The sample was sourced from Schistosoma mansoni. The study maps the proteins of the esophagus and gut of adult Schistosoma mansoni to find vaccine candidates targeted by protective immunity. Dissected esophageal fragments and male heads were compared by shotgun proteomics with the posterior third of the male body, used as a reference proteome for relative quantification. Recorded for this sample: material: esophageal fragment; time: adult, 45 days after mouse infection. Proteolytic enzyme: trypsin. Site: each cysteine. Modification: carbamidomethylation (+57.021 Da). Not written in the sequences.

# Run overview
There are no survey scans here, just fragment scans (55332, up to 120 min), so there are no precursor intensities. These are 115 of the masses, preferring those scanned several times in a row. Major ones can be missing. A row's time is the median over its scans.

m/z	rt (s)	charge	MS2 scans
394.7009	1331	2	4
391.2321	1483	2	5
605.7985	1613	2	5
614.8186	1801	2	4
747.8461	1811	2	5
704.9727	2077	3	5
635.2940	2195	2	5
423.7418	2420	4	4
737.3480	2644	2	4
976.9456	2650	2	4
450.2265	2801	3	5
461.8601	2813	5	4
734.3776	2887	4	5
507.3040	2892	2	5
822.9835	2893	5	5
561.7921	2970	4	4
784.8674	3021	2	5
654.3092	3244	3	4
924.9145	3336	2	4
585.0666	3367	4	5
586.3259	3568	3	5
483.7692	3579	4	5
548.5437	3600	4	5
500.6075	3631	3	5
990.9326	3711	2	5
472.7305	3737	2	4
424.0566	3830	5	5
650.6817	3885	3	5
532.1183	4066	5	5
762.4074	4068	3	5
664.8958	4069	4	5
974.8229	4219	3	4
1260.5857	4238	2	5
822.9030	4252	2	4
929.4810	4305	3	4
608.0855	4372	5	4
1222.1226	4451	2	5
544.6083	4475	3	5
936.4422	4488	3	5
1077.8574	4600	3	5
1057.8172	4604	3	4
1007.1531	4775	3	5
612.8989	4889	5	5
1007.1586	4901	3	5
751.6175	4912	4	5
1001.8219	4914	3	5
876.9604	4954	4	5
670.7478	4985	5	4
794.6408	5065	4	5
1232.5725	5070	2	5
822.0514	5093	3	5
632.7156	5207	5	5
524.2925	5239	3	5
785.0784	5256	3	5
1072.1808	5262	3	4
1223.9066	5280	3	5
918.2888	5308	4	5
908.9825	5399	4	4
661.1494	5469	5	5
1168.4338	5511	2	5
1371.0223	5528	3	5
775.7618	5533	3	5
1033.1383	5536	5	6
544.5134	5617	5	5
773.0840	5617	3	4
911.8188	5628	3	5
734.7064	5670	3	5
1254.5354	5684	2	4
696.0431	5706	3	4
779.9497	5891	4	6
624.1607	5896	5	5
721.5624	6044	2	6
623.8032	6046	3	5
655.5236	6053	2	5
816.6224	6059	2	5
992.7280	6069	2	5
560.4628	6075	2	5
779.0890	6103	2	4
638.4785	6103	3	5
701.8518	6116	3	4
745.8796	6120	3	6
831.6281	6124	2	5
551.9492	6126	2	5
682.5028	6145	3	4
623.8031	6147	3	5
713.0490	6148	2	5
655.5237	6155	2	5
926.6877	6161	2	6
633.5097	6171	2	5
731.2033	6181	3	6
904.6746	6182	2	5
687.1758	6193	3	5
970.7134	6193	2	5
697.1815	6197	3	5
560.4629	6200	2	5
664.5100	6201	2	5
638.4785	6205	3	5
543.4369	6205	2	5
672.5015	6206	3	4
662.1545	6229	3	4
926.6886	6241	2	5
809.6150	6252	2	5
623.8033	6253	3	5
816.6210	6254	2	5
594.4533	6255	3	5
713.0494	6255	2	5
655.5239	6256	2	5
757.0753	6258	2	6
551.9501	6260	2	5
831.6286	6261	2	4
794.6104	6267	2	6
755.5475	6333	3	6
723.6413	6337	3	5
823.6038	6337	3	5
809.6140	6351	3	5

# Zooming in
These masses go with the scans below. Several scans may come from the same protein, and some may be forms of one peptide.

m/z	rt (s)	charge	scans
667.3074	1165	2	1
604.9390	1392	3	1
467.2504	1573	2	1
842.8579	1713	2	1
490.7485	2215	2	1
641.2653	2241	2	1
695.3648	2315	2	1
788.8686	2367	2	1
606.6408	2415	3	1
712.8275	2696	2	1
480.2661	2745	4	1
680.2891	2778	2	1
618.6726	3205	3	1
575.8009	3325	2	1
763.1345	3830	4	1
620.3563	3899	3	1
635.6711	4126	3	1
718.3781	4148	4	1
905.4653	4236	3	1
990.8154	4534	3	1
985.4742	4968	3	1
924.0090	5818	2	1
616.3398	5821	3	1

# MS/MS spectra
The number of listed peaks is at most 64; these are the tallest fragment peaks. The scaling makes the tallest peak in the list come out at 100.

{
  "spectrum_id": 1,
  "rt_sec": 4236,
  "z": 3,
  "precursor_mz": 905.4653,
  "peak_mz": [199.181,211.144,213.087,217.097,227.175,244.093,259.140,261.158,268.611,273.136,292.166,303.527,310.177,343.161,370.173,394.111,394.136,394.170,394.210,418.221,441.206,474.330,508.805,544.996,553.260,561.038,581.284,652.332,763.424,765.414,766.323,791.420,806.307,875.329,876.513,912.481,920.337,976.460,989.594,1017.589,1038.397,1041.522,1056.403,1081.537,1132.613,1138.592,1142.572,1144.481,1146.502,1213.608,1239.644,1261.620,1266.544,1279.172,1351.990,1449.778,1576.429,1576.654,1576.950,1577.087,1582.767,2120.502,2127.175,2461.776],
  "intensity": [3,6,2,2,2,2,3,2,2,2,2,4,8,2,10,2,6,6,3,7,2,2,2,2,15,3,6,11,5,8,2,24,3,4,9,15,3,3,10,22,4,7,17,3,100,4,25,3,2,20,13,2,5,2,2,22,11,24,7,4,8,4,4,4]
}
Fragment annotation:
m/z 199.181: int. LI-CO
m/z 211.144: int. PL
m/z 213.087: int. DP
m/z 227.175: int. LI
m/z 244.093: int. NE
m/z 261.158: int. FL
m/z 292.166: y2-H2O+
m/z 310.177: y2+
m/z 343.161: int. VNE
m/z 370.173: int. PSGQ
m/z 418.221: b3+
m/z 441.206: int. PSGQA
m/z 553.260: y4+
m/z 581.284: b4+
m/z 652.332: y5+
m/z 763.424: a6+
m/z 765.414: y6+
m/z 791.420: b6+
m/z 912.481: y7+
m/z 989.594: a8+
m/z 1017.589: b8+
m/z 1041.522: y8+
m/z 1132.613: b9+
m/z 1138.592: b20++
m/z 1142.572: y9+
m/z 1213.608: y10+
m/z 1582.767: y14+
Assignment: FNRYPLIIDPSGQATEFLVNEYK
Match confidence: confident
Other contenders: none in contention
From: Dynein heavy chain, cytoplasmic (A0A3Q0KQP0)
Probable co-eluting peptide: YHNEDFSYPIPITSDGEYILTLK (3+), giving y4+ 474.330, b6+ 806.307, b8+ 1056.403, y11+ 1239.644, b10+ 1266.544, y13+ 1449.778

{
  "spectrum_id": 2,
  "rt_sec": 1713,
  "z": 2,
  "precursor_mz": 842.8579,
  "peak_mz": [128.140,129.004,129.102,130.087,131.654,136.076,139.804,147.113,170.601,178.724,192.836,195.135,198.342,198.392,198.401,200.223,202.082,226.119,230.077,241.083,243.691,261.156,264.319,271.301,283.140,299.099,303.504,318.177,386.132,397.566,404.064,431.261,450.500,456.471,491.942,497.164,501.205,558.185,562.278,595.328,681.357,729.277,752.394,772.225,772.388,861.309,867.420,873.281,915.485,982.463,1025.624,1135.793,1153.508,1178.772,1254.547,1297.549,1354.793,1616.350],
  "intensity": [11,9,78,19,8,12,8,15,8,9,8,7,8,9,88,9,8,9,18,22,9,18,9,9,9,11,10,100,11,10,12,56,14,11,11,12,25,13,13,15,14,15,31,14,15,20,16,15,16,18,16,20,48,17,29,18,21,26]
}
Fragment annotation:
m/z 129.102: y1-H2O+
m/z 130.087: y1-NH3+
m/z 136.076: Imm-Y
m/z 147.113: y1+
m/z 202.082: a3+
m/z 230.077: b3+
m/z 261.156: y2+
m/z 318.177: y3+
m/z 431.261: y4+
m/z 681.357: y6+
m/z 752.394: y7+
m/z 867.420: y8+
m/z 1153.508: y11+
Assignment: GGDNSTGDNDASYLGNK
Match confidence: confident
Other contenders: none in contention
From: Dynein heavy chain, cytoplasmic (A0A3Q0KQP0)

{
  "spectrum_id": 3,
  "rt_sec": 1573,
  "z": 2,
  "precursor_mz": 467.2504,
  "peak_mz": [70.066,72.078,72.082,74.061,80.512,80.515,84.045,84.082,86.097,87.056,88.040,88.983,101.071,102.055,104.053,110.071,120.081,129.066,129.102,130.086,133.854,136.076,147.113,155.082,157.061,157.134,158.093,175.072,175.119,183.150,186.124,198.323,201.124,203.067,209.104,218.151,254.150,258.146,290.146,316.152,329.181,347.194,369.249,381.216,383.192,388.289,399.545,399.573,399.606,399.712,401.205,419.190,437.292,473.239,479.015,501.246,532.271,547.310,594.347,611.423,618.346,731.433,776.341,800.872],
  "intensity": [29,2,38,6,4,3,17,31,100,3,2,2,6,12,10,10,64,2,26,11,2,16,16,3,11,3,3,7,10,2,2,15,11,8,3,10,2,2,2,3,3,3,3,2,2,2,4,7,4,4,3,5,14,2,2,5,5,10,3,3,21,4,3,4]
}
Fragment annotation:
m/z 72.082: Imm-V
m/z 74.061: Imm-T
m/z 84.045: Imm-E-H2O
m/z 84.082: Imm-K-NH3
m/z 86.097: Imm-L/I
m/z 88.040: Imm-D
m/z 102.055: Imm-E
m/z 129.102: y1-H2O+
m/z 130.086: y1-NH3+
m/z 147.113: y1+
m/z 175.072: a2+
m/z 201.124: y2-NH3+
m/z 203.067: b2+
m/z 218.151: y2+
m/z 316.152: b3+
m/z 329.181: y3-H2O+
m/z 347.194: y3+
m/z 401.205: int. DLAT
m/z 547.310: y5+
m/z 618.346: y6+
m/z 731.433: y7+
Assignment: SDLATVEAK
Match confidence: confident
Other contenders: none in contention
From: Dynein heavy chain, cytoplasmic (A0A3Q0KQP0)

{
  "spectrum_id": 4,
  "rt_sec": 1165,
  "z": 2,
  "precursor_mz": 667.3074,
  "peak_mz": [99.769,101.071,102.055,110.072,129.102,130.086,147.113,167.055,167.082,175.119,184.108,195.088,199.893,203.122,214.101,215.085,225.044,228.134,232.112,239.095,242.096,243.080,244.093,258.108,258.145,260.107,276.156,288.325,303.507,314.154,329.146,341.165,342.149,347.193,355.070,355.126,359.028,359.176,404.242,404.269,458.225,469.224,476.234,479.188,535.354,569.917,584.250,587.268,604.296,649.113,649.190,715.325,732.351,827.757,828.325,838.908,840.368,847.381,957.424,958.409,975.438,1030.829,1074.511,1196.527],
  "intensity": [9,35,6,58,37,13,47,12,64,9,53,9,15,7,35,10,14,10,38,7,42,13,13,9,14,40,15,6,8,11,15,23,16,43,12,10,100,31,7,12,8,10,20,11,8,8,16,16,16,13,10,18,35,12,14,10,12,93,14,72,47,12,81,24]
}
Fragment annotation:
m/z 101.071: a1+
m/z 102.055: Imm-E
m/z 129.102: y1-H2O+
m/z 130.086: y1-NH3+
m/z 147.113: y1+
m/z 228.134: int. VQ
m/z 232.112: a2+
m/z 242.096: b2-H2O+
m/z 243.080: b2-NH3+
m/z 244.093: int. QD
m/z 258.108: int. QE
m/z 258.145: y2-H2O+
m/z 260.107: b2+
m/z 276.156: y2+
m/z 329.146: int. QEA
m/z 341.165: b3-H2O+
m/z 342.149: b3-NH3+
m/z 347.193: y3+
m/z 359.176: b3+
m/z 458.225: y4-H2O+
m/z 469.224: b4-H2O+
m/z 476.234: y4+
m/z 584.250: b5-H2O+
m/z 587.268: y5-NH3+
m/z 604.296: y5+
m/z 715.325: y6-NH3+
m/z 732.351: y6+
m/z 840.368: b7-H2O+
m/z 847.381: y7+
m/z 957.424: y8-H2O+
m/z 958.409: y8-NH3+
m/z 975.438: y8+
m/z 1074.511: y9+
Assignment: QMVQDQQEAEK
Match confidence: confident
Other contenders: none in contention
From: Dynein heavy chain, cytoplasmic (A0A3Q0KQP0)

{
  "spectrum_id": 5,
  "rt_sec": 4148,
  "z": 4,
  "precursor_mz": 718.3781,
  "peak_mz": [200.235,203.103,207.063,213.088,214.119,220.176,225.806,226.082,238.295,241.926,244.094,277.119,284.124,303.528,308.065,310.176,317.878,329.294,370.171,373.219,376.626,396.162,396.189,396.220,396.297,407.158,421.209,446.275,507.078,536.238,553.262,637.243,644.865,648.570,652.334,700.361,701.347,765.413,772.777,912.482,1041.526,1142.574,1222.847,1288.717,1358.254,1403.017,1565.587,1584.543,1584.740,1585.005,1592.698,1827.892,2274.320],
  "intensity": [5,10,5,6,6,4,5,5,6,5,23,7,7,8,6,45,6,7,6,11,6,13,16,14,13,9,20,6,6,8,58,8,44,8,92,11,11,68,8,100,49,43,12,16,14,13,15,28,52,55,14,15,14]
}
Relative to scan 1, the neutral mass is about 156.11 Da heavier. Shared peaks include scan 1's y2+, y4+, y5+, y6+, y7+, y8+ and y9+. Shifted by that mass: scan 1's b9+ to 1288.717 (b10+ here).
Fragment annotation:
m/z 213.088: int. DP
m/z 214.119: int. VN
m/z 226.082: int. NE-H2O
m/z 244.094: int. NE
m/z 277.119: int. EF
m/z 310.176: y2+
m/z 370.171: int. PSGQ
m/z 407.158: int. NEY
m/z 421.209: y3-H2O+
m/z 536.238: y4-NH3+
m/z 553.262: y4+
m/z 644.865: b10++
m/z 652.334: y5+
m/z 765.413: y6+
m/z 912.482: y7+
m/z 1041.526: y8+
m/z 1142.574: y9+
m/z 1288.717: b10+
Assignment: RFNRYPLIIDPSGQATEFLVNEYK
Match confidence: probable
Other contenders: none in contention
From: Dynein heavy chain, cytoplasmic (A0A3Q0KQP0)

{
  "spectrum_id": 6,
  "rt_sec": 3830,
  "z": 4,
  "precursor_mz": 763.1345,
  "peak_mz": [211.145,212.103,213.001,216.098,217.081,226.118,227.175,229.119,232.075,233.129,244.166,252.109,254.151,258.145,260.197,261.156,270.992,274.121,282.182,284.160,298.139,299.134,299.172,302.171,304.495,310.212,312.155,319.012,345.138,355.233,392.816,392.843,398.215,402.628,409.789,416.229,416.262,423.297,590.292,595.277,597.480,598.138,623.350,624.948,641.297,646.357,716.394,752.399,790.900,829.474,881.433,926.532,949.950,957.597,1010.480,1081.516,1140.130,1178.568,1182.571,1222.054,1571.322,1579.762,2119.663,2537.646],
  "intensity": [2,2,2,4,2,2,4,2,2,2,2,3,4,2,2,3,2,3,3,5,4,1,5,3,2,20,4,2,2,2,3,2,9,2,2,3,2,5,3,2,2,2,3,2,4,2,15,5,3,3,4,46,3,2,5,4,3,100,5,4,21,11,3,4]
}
Fragment annotation:
m/z 261.156: y2+
m/z 299.172: b3+
m/z 398.215: y3+
m/z 641.297: y5+
m/z 949.950: y17++
m/z 1182.571: y10+
m/z 1579.762: y14+
Assignment: ANIPVLLCAAQGFDPSGRVEELANEHNK
Match confidence: probable
Other contenders: none in contention
From: Dynein heavy chain, cytoplasmic (A0A3Q0KQP0)

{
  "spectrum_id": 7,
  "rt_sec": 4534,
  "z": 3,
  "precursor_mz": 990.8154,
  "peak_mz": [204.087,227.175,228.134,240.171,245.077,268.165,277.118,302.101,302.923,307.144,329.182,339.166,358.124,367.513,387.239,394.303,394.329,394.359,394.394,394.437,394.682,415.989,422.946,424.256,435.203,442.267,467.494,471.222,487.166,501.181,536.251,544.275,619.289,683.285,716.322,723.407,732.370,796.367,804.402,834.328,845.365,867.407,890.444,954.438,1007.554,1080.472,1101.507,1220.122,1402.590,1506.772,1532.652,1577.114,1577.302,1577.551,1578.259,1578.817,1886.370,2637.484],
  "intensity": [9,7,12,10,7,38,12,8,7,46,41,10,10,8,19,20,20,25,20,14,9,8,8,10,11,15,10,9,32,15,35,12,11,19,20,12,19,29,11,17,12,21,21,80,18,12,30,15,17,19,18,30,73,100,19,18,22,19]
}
Fragment annotation:
m/z 228.134: b2+
m/z 268.165: int. PGL
m/z 302.101: int. EGD
m/z 307.144: y2+
m/z 329.182: b3+
m/z 424.256: b4-H2O+
m/z 435.203: y3+
m/z 442.267: b4+
m/z 536.251: y4+
m/z 544.275: int. PGLFE
m/z 619.289: y5-CH4SO+
m/z 683.285: y5+
m/z 723.407: b7-NH3+
m/z 732.370: y6-CH4SO+
m/z 796.367: y6+
m/z 867.407: y7+
m/z 890.444: y8-CH4SO+
m/z 954.438: y8+
m/z 1007.554: b10-H2O+
m/z 1101.507: y9+
m/z 1402.590: y12+
Assignment: INTLLANGEVPGLFEGDEFSALM(+15.99)TQCK
Match confidence: probable
Other contenders: none in contention
From: Dynein heavy chain, cytoplasmic (A0A3Q0KQP0)

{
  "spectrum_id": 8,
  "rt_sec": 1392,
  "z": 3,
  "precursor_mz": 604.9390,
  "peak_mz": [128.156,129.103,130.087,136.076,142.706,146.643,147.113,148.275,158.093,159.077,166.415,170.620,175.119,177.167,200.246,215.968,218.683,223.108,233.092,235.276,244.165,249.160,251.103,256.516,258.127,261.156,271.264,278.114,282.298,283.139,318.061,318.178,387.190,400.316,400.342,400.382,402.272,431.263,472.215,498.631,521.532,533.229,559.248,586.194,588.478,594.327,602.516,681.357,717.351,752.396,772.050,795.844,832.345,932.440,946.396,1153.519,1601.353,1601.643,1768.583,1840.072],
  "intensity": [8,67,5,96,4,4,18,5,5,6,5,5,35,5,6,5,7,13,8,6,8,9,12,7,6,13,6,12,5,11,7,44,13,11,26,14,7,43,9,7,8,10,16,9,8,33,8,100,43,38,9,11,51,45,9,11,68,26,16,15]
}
Relative to scan 2, this peptide measures about 128.09 Da heavier. The peaks in common include scan 2's y1+, y2+, y3+, y4+, y6+, y7+ and y11+.
Fragment annotation:
m/z 129.103: y1-H2O+
m/z 130.087: y1-NH3+
m/z 136.076: Imm-Y
m/z 147.113: y1+
m/z 159.077: int. TG
m/z 223.108: int. SY-CO
m/z 233.092: int. SY-H2O
m/z 251.103: int. SY
m/z 261.156: y2+
m/z 318.178: y3+
m/z 431.263: y4+
m/z 472.215: b5+
m/z 559.248: b6+
m/z 594.327: y5+
m/z 681.357: y6+
m/z 752.396: y7+
m/z 832.345: b9+
m/z 946.396: b10+
m/z 1153.519: y11+
Assignment: KGGDNSTGDNDASYLGNK
Match confidence: confident
Other contenders: none in contention
From: Dynein heavy chain, cytoplasmic (A0A3Q0KQP0)

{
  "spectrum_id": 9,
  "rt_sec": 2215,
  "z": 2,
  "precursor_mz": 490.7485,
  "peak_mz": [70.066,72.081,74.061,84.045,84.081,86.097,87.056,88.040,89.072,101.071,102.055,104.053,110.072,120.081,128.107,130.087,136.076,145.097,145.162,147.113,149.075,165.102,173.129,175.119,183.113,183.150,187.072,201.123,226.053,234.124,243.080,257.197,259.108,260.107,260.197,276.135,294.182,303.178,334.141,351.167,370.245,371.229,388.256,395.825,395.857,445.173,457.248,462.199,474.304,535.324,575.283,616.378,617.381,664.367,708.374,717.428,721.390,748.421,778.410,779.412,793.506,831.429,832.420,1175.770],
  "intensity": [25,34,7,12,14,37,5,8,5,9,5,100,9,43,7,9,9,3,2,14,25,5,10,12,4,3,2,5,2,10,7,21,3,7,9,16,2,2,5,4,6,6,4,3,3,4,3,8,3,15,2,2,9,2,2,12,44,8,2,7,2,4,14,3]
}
Fragment annotation:
m/z 84.045: Imm-E-H2O
m/z 84.081: Imm-K-NH3
m/z 86.097: Imm-L/I
m/z 101.071: Imm-Q
m/z 102.055: Imm-E
m/z 104.053: Imm-M
m/z 120.081: Imm-F
m/z 130.087: y1-NH3+
m/z 147.113: y1+
m/z 187.072: int. GE
m/z 243.080: b2-NH3+
m/z 260.107: b2+
m/z 260.197: y2+
m/z 276.135: int. FQ
m/z 334.141: int. GEF
m/z 370.245: y3-H2O+
m/z 371.229: y3-NH3+
m/z 388.256: y3+
m/z 462.199: int. QGEF
m/z 535.324: y4+
m/z 664.367: y5+
m/z 721.390: y6+
m/z 831.429: y7-H2O+
m/z 832.420: y7-NH3+
Assignment: MQGEFQLK
Match confidence: confident
Other contenders: none in contention
From: Dynein heavy chain, cytoplasmic (A0A3Q0KQP0)

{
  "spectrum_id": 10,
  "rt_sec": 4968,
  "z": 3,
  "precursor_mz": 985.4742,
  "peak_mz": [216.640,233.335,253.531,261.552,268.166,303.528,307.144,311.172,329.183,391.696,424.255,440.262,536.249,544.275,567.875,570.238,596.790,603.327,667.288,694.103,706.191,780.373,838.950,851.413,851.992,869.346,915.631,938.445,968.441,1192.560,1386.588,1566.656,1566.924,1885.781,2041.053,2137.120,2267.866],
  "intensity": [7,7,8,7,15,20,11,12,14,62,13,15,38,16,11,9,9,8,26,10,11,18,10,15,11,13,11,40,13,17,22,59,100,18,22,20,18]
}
Against scan 7, the neutral mass is about 16.02 Da lighter. Recurring here: scan 7's b3+, y2+ and y4+. Shifted by that mass: that scan's y12+ to 1386.588.
Fragment annotation:
m/z 268.166: int. PGL
m/z 307.144: y2+
m/z 311.172: b3-H2O+
m/z 329.183: b3+
m/z 424.255: b4-H2O+
m/z 536.249: y4+
m/z 544.275: int. PGLFE
m/z 667.288: y5+
m/z 780.373: y6+
m/z 851.413: y7+
m/z 938.445: y8+
m/z 1386.588: y12+
Assignment: INTLLANGEVPGLFEGDEFSALMTQCK
Match confidence: probable
Other contenders: none in contention
From: Dynein heavy chain, cytoplasmic (A0A3Q0KQP0)

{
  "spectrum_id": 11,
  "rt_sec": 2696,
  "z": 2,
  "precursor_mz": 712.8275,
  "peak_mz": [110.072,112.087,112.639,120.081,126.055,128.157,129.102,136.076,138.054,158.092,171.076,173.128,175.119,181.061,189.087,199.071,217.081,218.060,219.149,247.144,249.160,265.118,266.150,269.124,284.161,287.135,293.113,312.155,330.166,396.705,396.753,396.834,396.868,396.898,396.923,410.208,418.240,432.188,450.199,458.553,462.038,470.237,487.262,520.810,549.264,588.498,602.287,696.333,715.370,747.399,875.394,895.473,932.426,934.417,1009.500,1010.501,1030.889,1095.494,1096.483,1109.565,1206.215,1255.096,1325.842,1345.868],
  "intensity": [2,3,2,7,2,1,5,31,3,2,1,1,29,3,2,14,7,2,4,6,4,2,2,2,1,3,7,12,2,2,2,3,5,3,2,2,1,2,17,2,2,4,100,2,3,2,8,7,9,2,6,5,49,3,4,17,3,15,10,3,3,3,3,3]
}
Fragment annotation:
m/z 112.087: Imm-R-NH3
m/z 136.076: Imm-Y
m/z 158.092: y1-NH3+
m/z 175.119: y1+
m/z 189.087: a2+
m/z 199.071: b2-H2O+
m/z 217.081: b2+
m/z 218.060: int. GC
m/z 312.155: b3-H2O+
m/z 330.166: b3+
m/z 470.237: y4-NH3+
m/z 487.262: y4+
m/z 602.287: y5+
m/z 715.370: y6+
m/z 875.394: y7+
m/z 932.426: y8+
m/z 1095.494: y9+
Assignment: ESLYGCLDPNTR
Match confidence: confident
Other contenders: none in contention
From: Dynein heavy chain, cytoplasmic (A0A3Q0KQP0)

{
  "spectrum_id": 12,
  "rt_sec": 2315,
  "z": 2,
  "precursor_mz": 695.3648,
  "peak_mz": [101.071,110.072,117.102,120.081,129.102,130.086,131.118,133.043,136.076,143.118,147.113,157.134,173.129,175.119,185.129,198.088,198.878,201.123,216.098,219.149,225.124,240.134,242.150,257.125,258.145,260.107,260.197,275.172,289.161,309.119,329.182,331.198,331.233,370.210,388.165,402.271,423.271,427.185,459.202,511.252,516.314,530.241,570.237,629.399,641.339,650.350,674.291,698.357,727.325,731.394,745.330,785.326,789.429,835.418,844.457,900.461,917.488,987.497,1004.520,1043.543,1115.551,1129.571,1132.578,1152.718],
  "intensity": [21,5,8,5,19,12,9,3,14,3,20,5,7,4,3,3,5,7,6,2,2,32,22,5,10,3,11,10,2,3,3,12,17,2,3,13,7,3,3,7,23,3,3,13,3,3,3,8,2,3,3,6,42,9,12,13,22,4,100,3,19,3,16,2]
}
Fragment annotation:
m/z 101.071: Imm-Q
m/z 129.102: y1-H2O+
m/z 130.086: y1-NH3+
m/z 133.043: Imm-C(cam)
m/z 147.113: y1+
m/z 157.134: int. AL-CO
m/z 173.129: int. SL-CO
m/z 185.129: int. AL
m/z 198.088: int. QS-H2O
m/z 201.123: int. SL
m/z 216.098: int. QS
m/z 240.134: b3-H2O+
m/z 242.150: int. LQ
m/z 257.125: int. NAA
m/z 258.145: b3+
m/z 260.197: y2+
m/z 329.182: int. SLQ
m/z 331.233: y3+
m/z 370.210: int. LNAA
m/z 388.165: int. CLN
m/z 402.271: y4+
m/z 459.202: int. CLNA
m/z 516.314: y5+
m/z 629.399: y6+
m/z 789.429: y7+
m/z 900.461: y8-NH3+
m/z 917.488: y8+
m/z 987.497: y9-NH3+
m/z 1004.520: y9+
m/z 1115.551: y10-NH3+
m/z 1132.578: y10+
Assignment: GSLQSQCLNAALK
Match confidence: confident
Other contenders: none in contention
From: Dynein heavy chain, cytoplasmic (A0A3Q0KQP0)

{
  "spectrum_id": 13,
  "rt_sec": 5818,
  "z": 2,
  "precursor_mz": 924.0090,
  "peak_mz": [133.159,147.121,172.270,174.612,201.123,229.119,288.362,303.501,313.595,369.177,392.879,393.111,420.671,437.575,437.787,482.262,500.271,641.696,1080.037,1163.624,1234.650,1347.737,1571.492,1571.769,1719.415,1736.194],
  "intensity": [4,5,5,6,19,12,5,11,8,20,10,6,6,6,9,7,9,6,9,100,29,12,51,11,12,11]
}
Fragment annotation:
m/z 201.123: a2+
m/z 229.119: b2+
m/z 369.177: b4-H2O+
m/z 482.262: b5-H2O+
m/z 500.271: b5+
m/z 1163.624: y11+
m/z 1234.650: y12+
m/z 1347.737: y13+
Assignment: DIASILAPFFAEGGLVAR
Match confidence: possible
Other contenders: none in contention
From: Dynein heavy chain, cytoplasmic (A0A3Q0KQP0), if the peptide is right

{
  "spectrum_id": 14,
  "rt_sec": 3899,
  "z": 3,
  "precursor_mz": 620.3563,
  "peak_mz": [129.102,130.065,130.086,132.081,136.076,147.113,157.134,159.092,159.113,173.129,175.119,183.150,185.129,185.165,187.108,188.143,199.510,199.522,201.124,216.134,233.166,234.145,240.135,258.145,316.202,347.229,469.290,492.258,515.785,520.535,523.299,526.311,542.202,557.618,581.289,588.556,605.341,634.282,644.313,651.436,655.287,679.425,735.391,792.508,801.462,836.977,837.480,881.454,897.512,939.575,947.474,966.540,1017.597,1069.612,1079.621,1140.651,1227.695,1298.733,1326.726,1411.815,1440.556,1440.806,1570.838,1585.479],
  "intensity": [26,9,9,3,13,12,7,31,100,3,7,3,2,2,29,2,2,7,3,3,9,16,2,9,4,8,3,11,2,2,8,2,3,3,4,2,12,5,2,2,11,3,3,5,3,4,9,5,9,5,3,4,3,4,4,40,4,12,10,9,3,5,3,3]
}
Fragment annotation:
m/z 129.102: y1-H2O+
m/z 130.086: y1-NH3+
m/z 147.113: y1+
m/z 157.134: int. AL-CO
m/z 159.092: Imm-W
m/z 159.113: a2+
m/z 173.129: int. LS-CO
m/z 185.129: int. AL
m/z 187.108: b2+
m/z 201.124: int. LS
m/z 216.134: y2-H2O+
m/z 234.145: y2+
m/z 240.135: b3-H2O+
m/z 258.145: b3+
m/z 347.229: y3+
m/z 469.290: int. ALQR
m/z 801.462: y13++
m/z 836.977: y14++
m/z 881.454: y7+
Assignment: SVALQRPILFSNWLSK
Match confidence: probable
Other contenders: none in contention
From: Dynein heavy chain, cytoplasmic (A0A3Q0KQP0)

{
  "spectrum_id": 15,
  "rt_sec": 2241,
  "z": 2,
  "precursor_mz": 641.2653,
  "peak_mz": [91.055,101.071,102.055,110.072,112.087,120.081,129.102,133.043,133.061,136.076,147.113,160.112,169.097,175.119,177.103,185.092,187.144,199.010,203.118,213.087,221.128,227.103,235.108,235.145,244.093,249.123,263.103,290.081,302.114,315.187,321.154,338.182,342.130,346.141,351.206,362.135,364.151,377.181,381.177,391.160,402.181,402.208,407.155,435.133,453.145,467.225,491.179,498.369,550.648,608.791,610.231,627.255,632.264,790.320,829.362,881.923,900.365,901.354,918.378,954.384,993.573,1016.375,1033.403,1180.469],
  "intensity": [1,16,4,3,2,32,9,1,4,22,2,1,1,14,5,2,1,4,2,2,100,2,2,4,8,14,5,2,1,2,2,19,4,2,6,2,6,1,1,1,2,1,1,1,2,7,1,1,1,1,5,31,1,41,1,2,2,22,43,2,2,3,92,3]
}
Fragment annotation:
m/z 101.071: Imm-Q
m/z 102.055: Imm-E
m/z 112.087: Imm-R-NH3
m/z 120.081: Imm-F
m/z 133.043: Imm-C(cam)
m/z 136.076: Imm-Y
m/z 175.119: y1+
m/z 221.128: a2+
m/z 235.108: int. FD-CO
m/z 244.093: int. DQ
m/z 249.123: b2+
m/z 263.103: int. FD
m/z 290.081: int. CE
m/z 321.154: y2-NH3+
m/z 338.182: y2+
m/z 346.141: b3-H2O+
m/z 364.151: b3+
m/z 391.160: int. FDQ
m/z 407.155: int. DQY
m/z 435.133: int. YCE-H2O
m/z 453.145: int. YCE
m/z 467.225: y3+
m/z 610.231: y4-NH3+
m/z 627.255: y4+
m/z 632.264: precursor-H2O++
m/z 790.320: y5+
m/z 900.365: y6-H2O+
m/z 901.354: y6-NH3+
m/z 918.378: y6+
m/z 1016.375: y7-NH3+
m/z 1033.403: y7+
m/z 1180.469: y8+
Assignment: TFDQYCEYR
Match confidence: confident
Other contenders: none in contention
From: Dynein heavy chain, cytoplasmic (A0A3Q0KQP0)

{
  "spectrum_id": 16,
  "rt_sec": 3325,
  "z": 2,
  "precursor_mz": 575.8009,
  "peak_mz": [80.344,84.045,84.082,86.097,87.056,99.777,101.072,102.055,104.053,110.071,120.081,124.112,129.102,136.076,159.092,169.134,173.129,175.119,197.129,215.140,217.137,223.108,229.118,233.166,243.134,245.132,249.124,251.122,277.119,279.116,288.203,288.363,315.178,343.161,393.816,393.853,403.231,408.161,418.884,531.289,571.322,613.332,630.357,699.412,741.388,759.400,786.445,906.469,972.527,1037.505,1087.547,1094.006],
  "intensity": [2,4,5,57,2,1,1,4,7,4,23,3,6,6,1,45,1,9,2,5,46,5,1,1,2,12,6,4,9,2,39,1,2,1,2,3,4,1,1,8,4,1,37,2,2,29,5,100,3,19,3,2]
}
Fragment annotation:
m/z 84.045: Imm-E-H2O
m/z 86.097: Imm-L/I
m/z 101.072: Imm-Q
m/z 102.055: Imm-E
m/z 104.053: Imm-M
m/z 120.081: Imm-F
m/z 175.119: y1+
m/z 217.137: a2+
m/z 229.118: int. EV
m/z 245.132: b2+
m/z 249.124: int. FE-CO
m/z 251.122: int. MF-CO
m/z 277.119: int. FE
m/z 279.116: int. MF
m/z 288.203: y2+
m/z 343.161: int. VQD
m/z 403.231: y3+
m/z 408.161: int. MFE
m/z 531.289: y4+
m/z 613.332: y5-NH3+
m/z 630.357: y5+
m/z 741.388: y6-H2O+
m/z 759.400: y6+
m/z 906.469: y7+
m/z 1037.505: y8+
Assignment: IMFEVQDLR
Match confidence: confident
Other contenders: none in contention
From: Dynein heavy chain, cytoplasmic (A0A3Q0KQP0)

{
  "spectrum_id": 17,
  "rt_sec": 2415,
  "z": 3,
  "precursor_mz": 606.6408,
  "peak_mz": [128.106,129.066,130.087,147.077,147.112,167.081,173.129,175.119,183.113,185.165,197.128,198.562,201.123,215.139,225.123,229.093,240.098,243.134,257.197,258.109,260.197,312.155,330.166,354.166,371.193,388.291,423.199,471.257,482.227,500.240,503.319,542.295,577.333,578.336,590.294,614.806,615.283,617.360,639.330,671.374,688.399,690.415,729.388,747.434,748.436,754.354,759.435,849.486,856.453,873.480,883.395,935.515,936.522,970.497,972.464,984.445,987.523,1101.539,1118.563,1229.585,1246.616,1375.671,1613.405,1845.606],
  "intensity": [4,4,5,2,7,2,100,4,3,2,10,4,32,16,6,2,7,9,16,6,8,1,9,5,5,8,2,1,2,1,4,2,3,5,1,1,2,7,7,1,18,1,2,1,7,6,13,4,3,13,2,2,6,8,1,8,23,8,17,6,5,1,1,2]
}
Fragment annotation:
m/z 130.087: y1-NH3+
m/z 147.112: y1+
m/z 173.129: a2+
m/z 183.113: b2-H2O+
m/z 201.123: b2+
m/z 215.139: int. LE-CO
m/z 225.123: int. LE-H2O
m/z 229.093: int. NN
m/z 240.098: int. EQ-H2O
m/z 243.134: int. LE
m/z 258.109: int. EQ
m/z 260.197: y2+
m/z 312.155: b3-H2O+
m/z 330.166: b3+
m/z 371.193: int. LEQ
m/z 388.291: y3+
m/z 471.257: int. NDKL
m/z 503.319: y4+
m/z 614.806: y11-H2O++
m/z 617.360: y5+
m/z 671.374: y6-NH3+
m/z 688.399: y6+
m/z 759.435: y7+
m/z 856.453: y8-NH3+
m/z 873.480: y8+
m/z 970.497: y9-NH3+
m/z 987.523: y9+
m/z 1101.539: y10-NH3+
m/z 1118.563: y10+
m/z 1229.585: y11-NH3+
m/z 1246.616: y11+
m/z 1375.671: y12+
Assignment: SLELEQMNNAANDKLK
Match confidence: confident
Other contenders: none in contention
From: Dynein heavy chain, cytoplasmic (A0A3Q0KQP0)
Probable co-eluting peptide: AGFSTGIVTTTR (2+), giving b2+ 129.066, y1+ 175.119, y5+ 577.333, y6+ 690.415, y7+ 747.434, y9+ 935.515

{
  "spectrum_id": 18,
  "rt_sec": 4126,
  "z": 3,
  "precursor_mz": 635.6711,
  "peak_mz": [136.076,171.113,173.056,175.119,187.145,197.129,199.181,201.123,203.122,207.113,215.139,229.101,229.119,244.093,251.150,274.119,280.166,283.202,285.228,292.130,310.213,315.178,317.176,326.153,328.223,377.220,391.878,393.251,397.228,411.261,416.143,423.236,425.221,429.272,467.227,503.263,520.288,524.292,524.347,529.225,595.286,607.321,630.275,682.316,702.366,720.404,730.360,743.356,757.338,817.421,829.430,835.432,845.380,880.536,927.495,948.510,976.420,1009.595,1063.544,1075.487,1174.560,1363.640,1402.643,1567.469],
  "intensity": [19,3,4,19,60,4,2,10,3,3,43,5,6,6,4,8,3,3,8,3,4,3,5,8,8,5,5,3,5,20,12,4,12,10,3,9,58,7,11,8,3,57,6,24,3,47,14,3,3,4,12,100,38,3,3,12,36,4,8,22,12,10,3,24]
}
Fragment annotation:
m/z 171.113: int. IG
m/z 173.056: int. GD
m/z 175.119: y1+
m/z 187.145: a2+
m/z 197.129: b2-H2O+
m/z 201.123: int. LS
m/z 215.139: b2+
m/z 229.119: int. DI
m/z 244.093: int. DQ
m/z 310.213: b3-H2O+
m/z 328.223: b3+
m/z 411.261: b4-H2O+
m/z 416.143: int. GDQD
m/z 423.236: y3+
m/z 429.272: b4+
m/z 503.263: y4-NH3+
m/z 520.288: y4+
m/z 524.347: b5-H2O+
m/z 607.321: y5+
m/z 720.404: y6+
m/z 730.360: y13-NH3++
m/z 817.421: y7-H2O+
m/z 835.432: y7+
m/z 948.510: y8+
m/z 1063.544: y9+
m/z 1363.640: y12+
Assignment: TLITIGDQDIDLSPTFR
Match confidence: confident
Other contenders: none in contention
From: Dynein heavy chain, cytoplasmic (A0A3Q0KQP0)
Probable co-eluting peptide: FSGIPPMVVMYSQYER (3+), giving b3+ 292.130, y3+ 467.227, y4+ 595.286, y5+ 682.316, b8+ 829.430, y6+ 845.380, y7+ 976.420, y8+ 1075.487, y9+ 1174.560, y11+ 1402.643

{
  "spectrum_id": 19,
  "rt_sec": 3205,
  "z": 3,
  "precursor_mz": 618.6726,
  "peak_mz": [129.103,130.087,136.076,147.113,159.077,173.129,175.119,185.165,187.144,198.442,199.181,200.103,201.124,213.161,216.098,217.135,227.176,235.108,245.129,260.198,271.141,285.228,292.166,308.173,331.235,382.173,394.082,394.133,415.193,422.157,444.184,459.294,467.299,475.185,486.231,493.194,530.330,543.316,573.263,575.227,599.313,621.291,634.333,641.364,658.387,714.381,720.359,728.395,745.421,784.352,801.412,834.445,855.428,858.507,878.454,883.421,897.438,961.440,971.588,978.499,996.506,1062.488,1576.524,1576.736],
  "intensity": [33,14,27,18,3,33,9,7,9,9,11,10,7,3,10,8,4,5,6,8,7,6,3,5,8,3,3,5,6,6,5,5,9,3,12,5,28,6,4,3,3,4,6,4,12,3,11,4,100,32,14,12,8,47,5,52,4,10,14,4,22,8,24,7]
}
Fragment annotation:
m/z 129.103: y1-H2O+
m/z 130.087: y1-NH3+
m/z 136.076: Imm-Y
m/z 147.113: y1+
m/z 173.129: int. IS-CO
m/z 185.165: int. VL-CO
m/z 199.181: int. LI-CO
m/z 200.103: int. QA
m/z 201.124: int. IS
m/z 213.161: int. VL
m/z 216.098: int. SQ
m/z 227.176: int. LI
m/z 235.108: int. YA
m/z 260.198: y2+
m/z 271.141: int. AQA
m/z 292.166: b2+
m/z 331.235: y3+
m/z 415.193: int. SQAQ
m/z 422.157: int. EEY
m/z 459.294: y4+
m/z 493.194: int. EEYA
m/z 530.330: y5+
m/z 641.364: y6-NH3+
m/z 658.387: y6+
m/z 728.395: y7-NH3+
m/z 745.421: y7+
m/z 784.352: b6+
m/z 855.428: a7+
m/z 858.507: y8+
m/z 883.421: b7+
m/z 971.588: y9+
m/z 978.499: b8-H2O+
m/z 996.506: b8+
Assignment: YKEEYAVLISQAQAIK
Match confidence: confident
Other contenders: none in contention
From: Dynein heavy chain, cytoplasmic (A0A3Q0KQP0)

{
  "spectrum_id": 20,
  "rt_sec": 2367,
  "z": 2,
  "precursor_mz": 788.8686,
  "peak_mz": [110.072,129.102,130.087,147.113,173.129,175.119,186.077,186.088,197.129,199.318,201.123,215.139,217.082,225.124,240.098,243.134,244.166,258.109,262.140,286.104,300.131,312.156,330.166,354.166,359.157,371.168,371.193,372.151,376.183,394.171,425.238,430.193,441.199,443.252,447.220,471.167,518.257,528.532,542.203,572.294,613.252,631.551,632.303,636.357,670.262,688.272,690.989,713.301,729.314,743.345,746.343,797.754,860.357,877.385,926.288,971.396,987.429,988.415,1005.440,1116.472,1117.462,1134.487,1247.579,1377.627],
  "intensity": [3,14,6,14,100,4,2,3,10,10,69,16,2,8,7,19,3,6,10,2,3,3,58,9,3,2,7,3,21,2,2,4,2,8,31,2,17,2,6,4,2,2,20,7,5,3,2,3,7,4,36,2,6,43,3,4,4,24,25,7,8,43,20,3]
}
Compared with scan 17, the neutral mass is about 241.18 Da lighter. Shared peaks include that scan's b2+, b3+ and y1+. Shifted by that mass: scan 17's y4+ to 262.140 (y2+ here), y5+ to 376.183 (y3+ here), y6+ to 447.220 (y4+ here), y7+ to 518.257 (y5+ here), y8+ to 632.303 (y6+ here).
Fragment annotation:
m/z 129.102: y1-H2O+
m/z 130.087: y1-NH3+
m/z 147.113: y1+
m/z 173.129: a2+
m/z 186.088: int. NA
m/z 201.123: b2+
m/z 215.139: int. LE-CO
m/z 225.124: int. LE-H2O
m/z 240.098: int. EQ-H2O
m/z 243.134: int. LE
m/z 258.109: int. EQ
m/z 262.140: y2+
m/z 300.131: int. NNA
m/z 312.156: b3-H2O+
m/z 330.166: b3+
m/z 359.157: y3-NH3+
m/z 371.168: int. NNAA
m/z 371.193: int. LEQ
m/z 372.151: int. AAND
m/z 376.183: y3+
m/z 425.238: b4-H2O+
m/z 430.193: y4-NH3+
m/z 443.252: b4+
m/z 447.220: y4+
m/z 518.257: y5+
m/z 572.294: b5+
m/z 632.303: y6+
m/z 729.314: y7-NH3+
m/z 746.343: y7+
m/z 860.357: y8-NH3+
m/z 877.385: y8+
m/z 987.429: y9-H2O+
m/z 988.415: y9-NH3+
m/z 1005.440: y9+
m/z 1116.472: y10-H2O+
m/z 1117.462: y10-NH3+
m/z 1134.487: y10+
m/z 1247.579: y11+
Assignment: SLELEQMNNAANDK
Match confidence: confident
Other contenders: none in contention
From: Dynein heavy chain, cytoplasmic (A0A3Q0KQP0)

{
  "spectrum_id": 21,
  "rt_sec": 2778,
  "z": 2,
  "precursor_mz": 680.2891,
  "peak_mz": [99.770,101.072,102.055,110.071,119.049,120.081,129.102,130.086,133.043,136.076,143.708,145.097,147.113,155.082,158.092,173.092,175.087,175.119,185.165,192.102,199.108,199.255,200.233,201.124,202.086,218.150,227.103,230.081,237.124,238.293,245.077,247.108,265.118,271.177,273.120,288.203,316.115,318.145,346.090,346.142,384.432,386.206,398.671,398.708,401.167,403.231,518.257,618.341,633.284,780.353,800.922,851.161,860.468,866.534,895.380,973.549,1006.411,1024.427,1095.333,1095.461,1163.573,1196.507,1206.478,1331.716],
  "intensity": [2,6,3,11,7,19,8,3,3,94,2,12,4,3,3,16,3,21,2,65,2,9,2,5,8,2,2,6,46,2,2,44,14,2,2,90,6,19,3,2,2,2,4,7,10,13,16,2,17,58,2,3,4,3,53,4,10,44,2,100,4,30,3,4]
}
Fragment annotation:
m/z 102.055: Imm-E
m/z 120.081: Imm-F
m/z 136.076: Imm-Y
m/z 145.097: int. TA-CO
m/z 155.082: int. TA-H2O
m/z 158.092: y1-NH3+
m/z 173.092: int. TA
m/z 175.119: y1+
m/z 237.124: a2+
m/z 245.077: int. ED
m/z 247.108: b2-H2O+
m/z 265.118: b2+
m/z 271.177: y2-NH3+
m/z 288.203: y2+
m/z 316.115: int. AED
m/z 318.145: b3-H2O+
m/z 346.090: int. DDD
m/z 386.206: y3-NH3+
m/z 403.231: y3+
m/z 518.257: y4+
m/z 633.284: y5+
m/z 780.353: y6+
m/z 895.380: y7+
m/z 1006.411: y8-H2O+
m/z 1024.427: y8+
m/z 1095.461: y9+
m/z 1196.507: y10+
Assignment: YTAEDFDDDLR
Match confidence: confident
Other contenders: none in contention
From: Dynein heavy chain, cytoplasmic (A0A3Q0KQP0)

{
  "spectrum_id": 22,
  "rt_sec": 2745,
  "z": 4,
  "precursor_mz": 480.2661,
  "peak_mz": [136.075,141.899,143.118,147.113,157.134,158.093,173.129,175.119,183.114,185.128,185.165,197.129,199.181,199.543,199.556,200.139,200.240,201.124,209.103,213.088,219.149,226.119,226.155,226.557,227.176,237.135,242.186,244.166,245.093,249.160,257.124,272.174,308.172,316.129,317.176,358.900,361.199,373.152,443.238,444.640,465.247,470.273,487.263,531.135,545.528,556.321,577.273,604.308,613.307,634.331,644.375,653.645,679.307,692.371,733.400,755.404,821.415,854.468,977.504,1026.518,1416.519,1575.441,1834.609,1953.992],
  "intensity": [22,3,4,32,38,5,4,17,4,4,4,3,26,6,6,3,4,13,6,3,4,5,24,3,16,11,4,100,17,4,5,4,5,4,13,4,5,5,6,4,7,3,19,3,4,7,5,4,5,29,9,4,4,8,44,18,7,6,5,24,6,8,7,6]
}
Fragment annotation:
m/z 147.113: y1+
m/z 157.134: a2+
m/z 185.128: b2+
m/z 226.155: y2-H2O+
m/z 244.166: y2+
m/z 308.172: int. VAH
m/z 465.247: int. HVID
m/z 470.273: b4+
m/z 755.404: b7+
m/z 854.468: b8+
Assignment: ALERVEGVEGVAHVIDPK
Match confidence: probable
Other contenders: none in contention
From: Dynein heavy chain, cytoplasmic (A0A3Q0KQP0)

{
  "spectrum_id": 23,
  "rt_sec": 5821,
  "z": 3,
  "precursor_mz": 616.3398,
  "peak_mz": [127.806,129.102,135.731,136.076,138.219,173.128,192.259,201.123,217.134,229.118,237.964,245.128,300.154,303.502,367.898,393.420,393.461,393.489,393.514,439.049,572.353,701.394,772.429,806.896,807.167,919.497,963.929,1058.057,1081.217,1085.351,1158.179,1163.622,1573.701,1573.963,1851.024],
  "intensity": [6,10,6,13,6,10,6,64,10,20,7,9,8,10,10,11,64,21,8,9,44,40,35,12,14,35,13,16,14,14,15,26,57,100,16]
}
Fragment annotation:
m/z 201.123: a2+
m/z 229.118: b2+
m/z 300.154: b3+
m/z 572.353: y6+
m/z 701.394: y7+
m/z 772.429: y8+
m/z 919.497: y9+
m/z 1163.622: y11+
Assignment: DIASILAPFFAEGGLVAR
Match confidence: probable
Other contenders: none in contention
From: Dynein heavy chain, cytoplasmic (A0A3Q0KQP0)

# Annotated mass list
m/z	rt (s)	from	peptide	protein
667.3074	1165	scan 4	QMVQDQQEAEK	Dynein heavy chain, cytoplasmic (A0A3Q0KQP0)
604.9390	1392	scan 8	KGGDNSTGDNDASYLGNK	Dynein heavy chain, cytoplasmic (A0A3Q0KQP0)
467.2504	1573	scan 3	SDLATVEAK	Dynein heavy chain, cytoplasmic (A0A3Q0KQP0)
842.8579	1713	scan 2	GGDNSTGDNDASYLGNK	Dynein heavy chain, cytoplasmic (A0A3Q0KQP0)
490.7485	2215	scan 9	MQGEFQLK	Dynein heavy chain, cytoplasmic (A0A3Q0KQP0)
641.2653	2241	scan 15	TFDQYCEYR	Dynein heavy chain, cytoplasmic (A0A3Q0KQP0)
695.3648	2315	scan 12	GSLQSQCLNAALK	Dynein heavy chain, cytoplasmic (A0A3Q0KQP0)
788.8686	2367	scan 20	SLELEQMNNAANDK	Dynein heavy chain, cytoplasmic (A0A3Q0KQP0)
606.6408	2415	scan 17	SLELEQMNNAANDKLK	Dynein heavy chain, cytoplasmic (A0A3Q0KQP0)
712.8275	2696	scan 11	ESLYGCLDPNTR	Dynein heavy chain, cytoplasmic (A0A3Q0KQP0)
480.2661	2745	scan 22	ALERVEGVEGVAHVIDPK	Dynein heavy chain, cytoplasmic (A0A3Q0KQP0)
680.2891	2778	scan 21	YTAEDFDDDLR	Dynein heavy chain, cytoplasmic (A0A3Q0KQP0)
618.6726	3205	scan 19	YKEEYAVLISQAQAIK	Dynein heavy chain, cytoplasmic (A0A3Q0KQP0)
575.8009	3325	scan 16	IMFEVQDLR	Dynein heavy chain, cytoplasmic (A0A3Q0KQP0)
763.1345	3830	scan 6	ANIPVLLCAAQGFDPSGRVEELANEHNK	Dynein heavy chain, cytoplasmic (A0A3Q0KQP0)
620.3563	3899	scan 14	SVALQRPILFSNWLSK	Dynein heavy chain, cytoplasmic (A0A3Q0KQP0)
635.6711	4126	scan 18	TLITIGDQDIDLSPTFR	Dynein heavy chain, cytoplasmic (A0A3Q0KQP0)
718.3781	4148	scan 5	RFNRYPLIIDPSGQATEFLVNEYK	Dynein heavy chain, cytoplasmic (A0A3Q0KQP0)
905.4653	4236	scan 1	FNRYPLIIDPSGQATEFLVNEYK	Dynein heavy chain, cytoplasmic (A0A3Q0KQP0)
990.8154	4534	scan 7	INTLLANGEVPGLFEGDEFSALM(+15.99)TQCK	Dynein heavy chain, cytoplasmic (A0A3Q0KQP0)
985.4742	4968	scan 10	INTLLANGEVPGLFEGDEFSALMTQCK	Dynein heavy chain, cytoplasmic (A0A3Q0KQP0)
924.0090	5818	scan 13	DIASILAPFFAEGGLVAR (uncertain)	Dynein heavy chain, cytoplasmic (A0A3Q0KQP0), if the peptide is right
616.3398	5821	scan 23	DIASILAPFFAEGGLVAR	Dynein heavy chain, cytoplasmic (A0A3Q0KQP0)

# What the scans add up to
- Scans 1, 2, 3, 4, 5, 6, 7, 8, 9, 10, 11, 12, 14, 15, 16, 17, 18, 19, 20, 21, 22 and 23: 21 peptides of Dynein heavy chain, cytoplasmic (A0A3Q0KQP0). These scans cover residues 2294-2311, 2316-2327, 2395-2403, 2491-2508, 2706-2714, 2936-2951, 3039-3049, 3080-3106, 3299-3325, 3520-3544, 3677-3700, 3755-3771, 3801-3813, 3829-3836, 4018-4035 and 4144-4171 of its 4769 residues. Scan 13 may belong here too.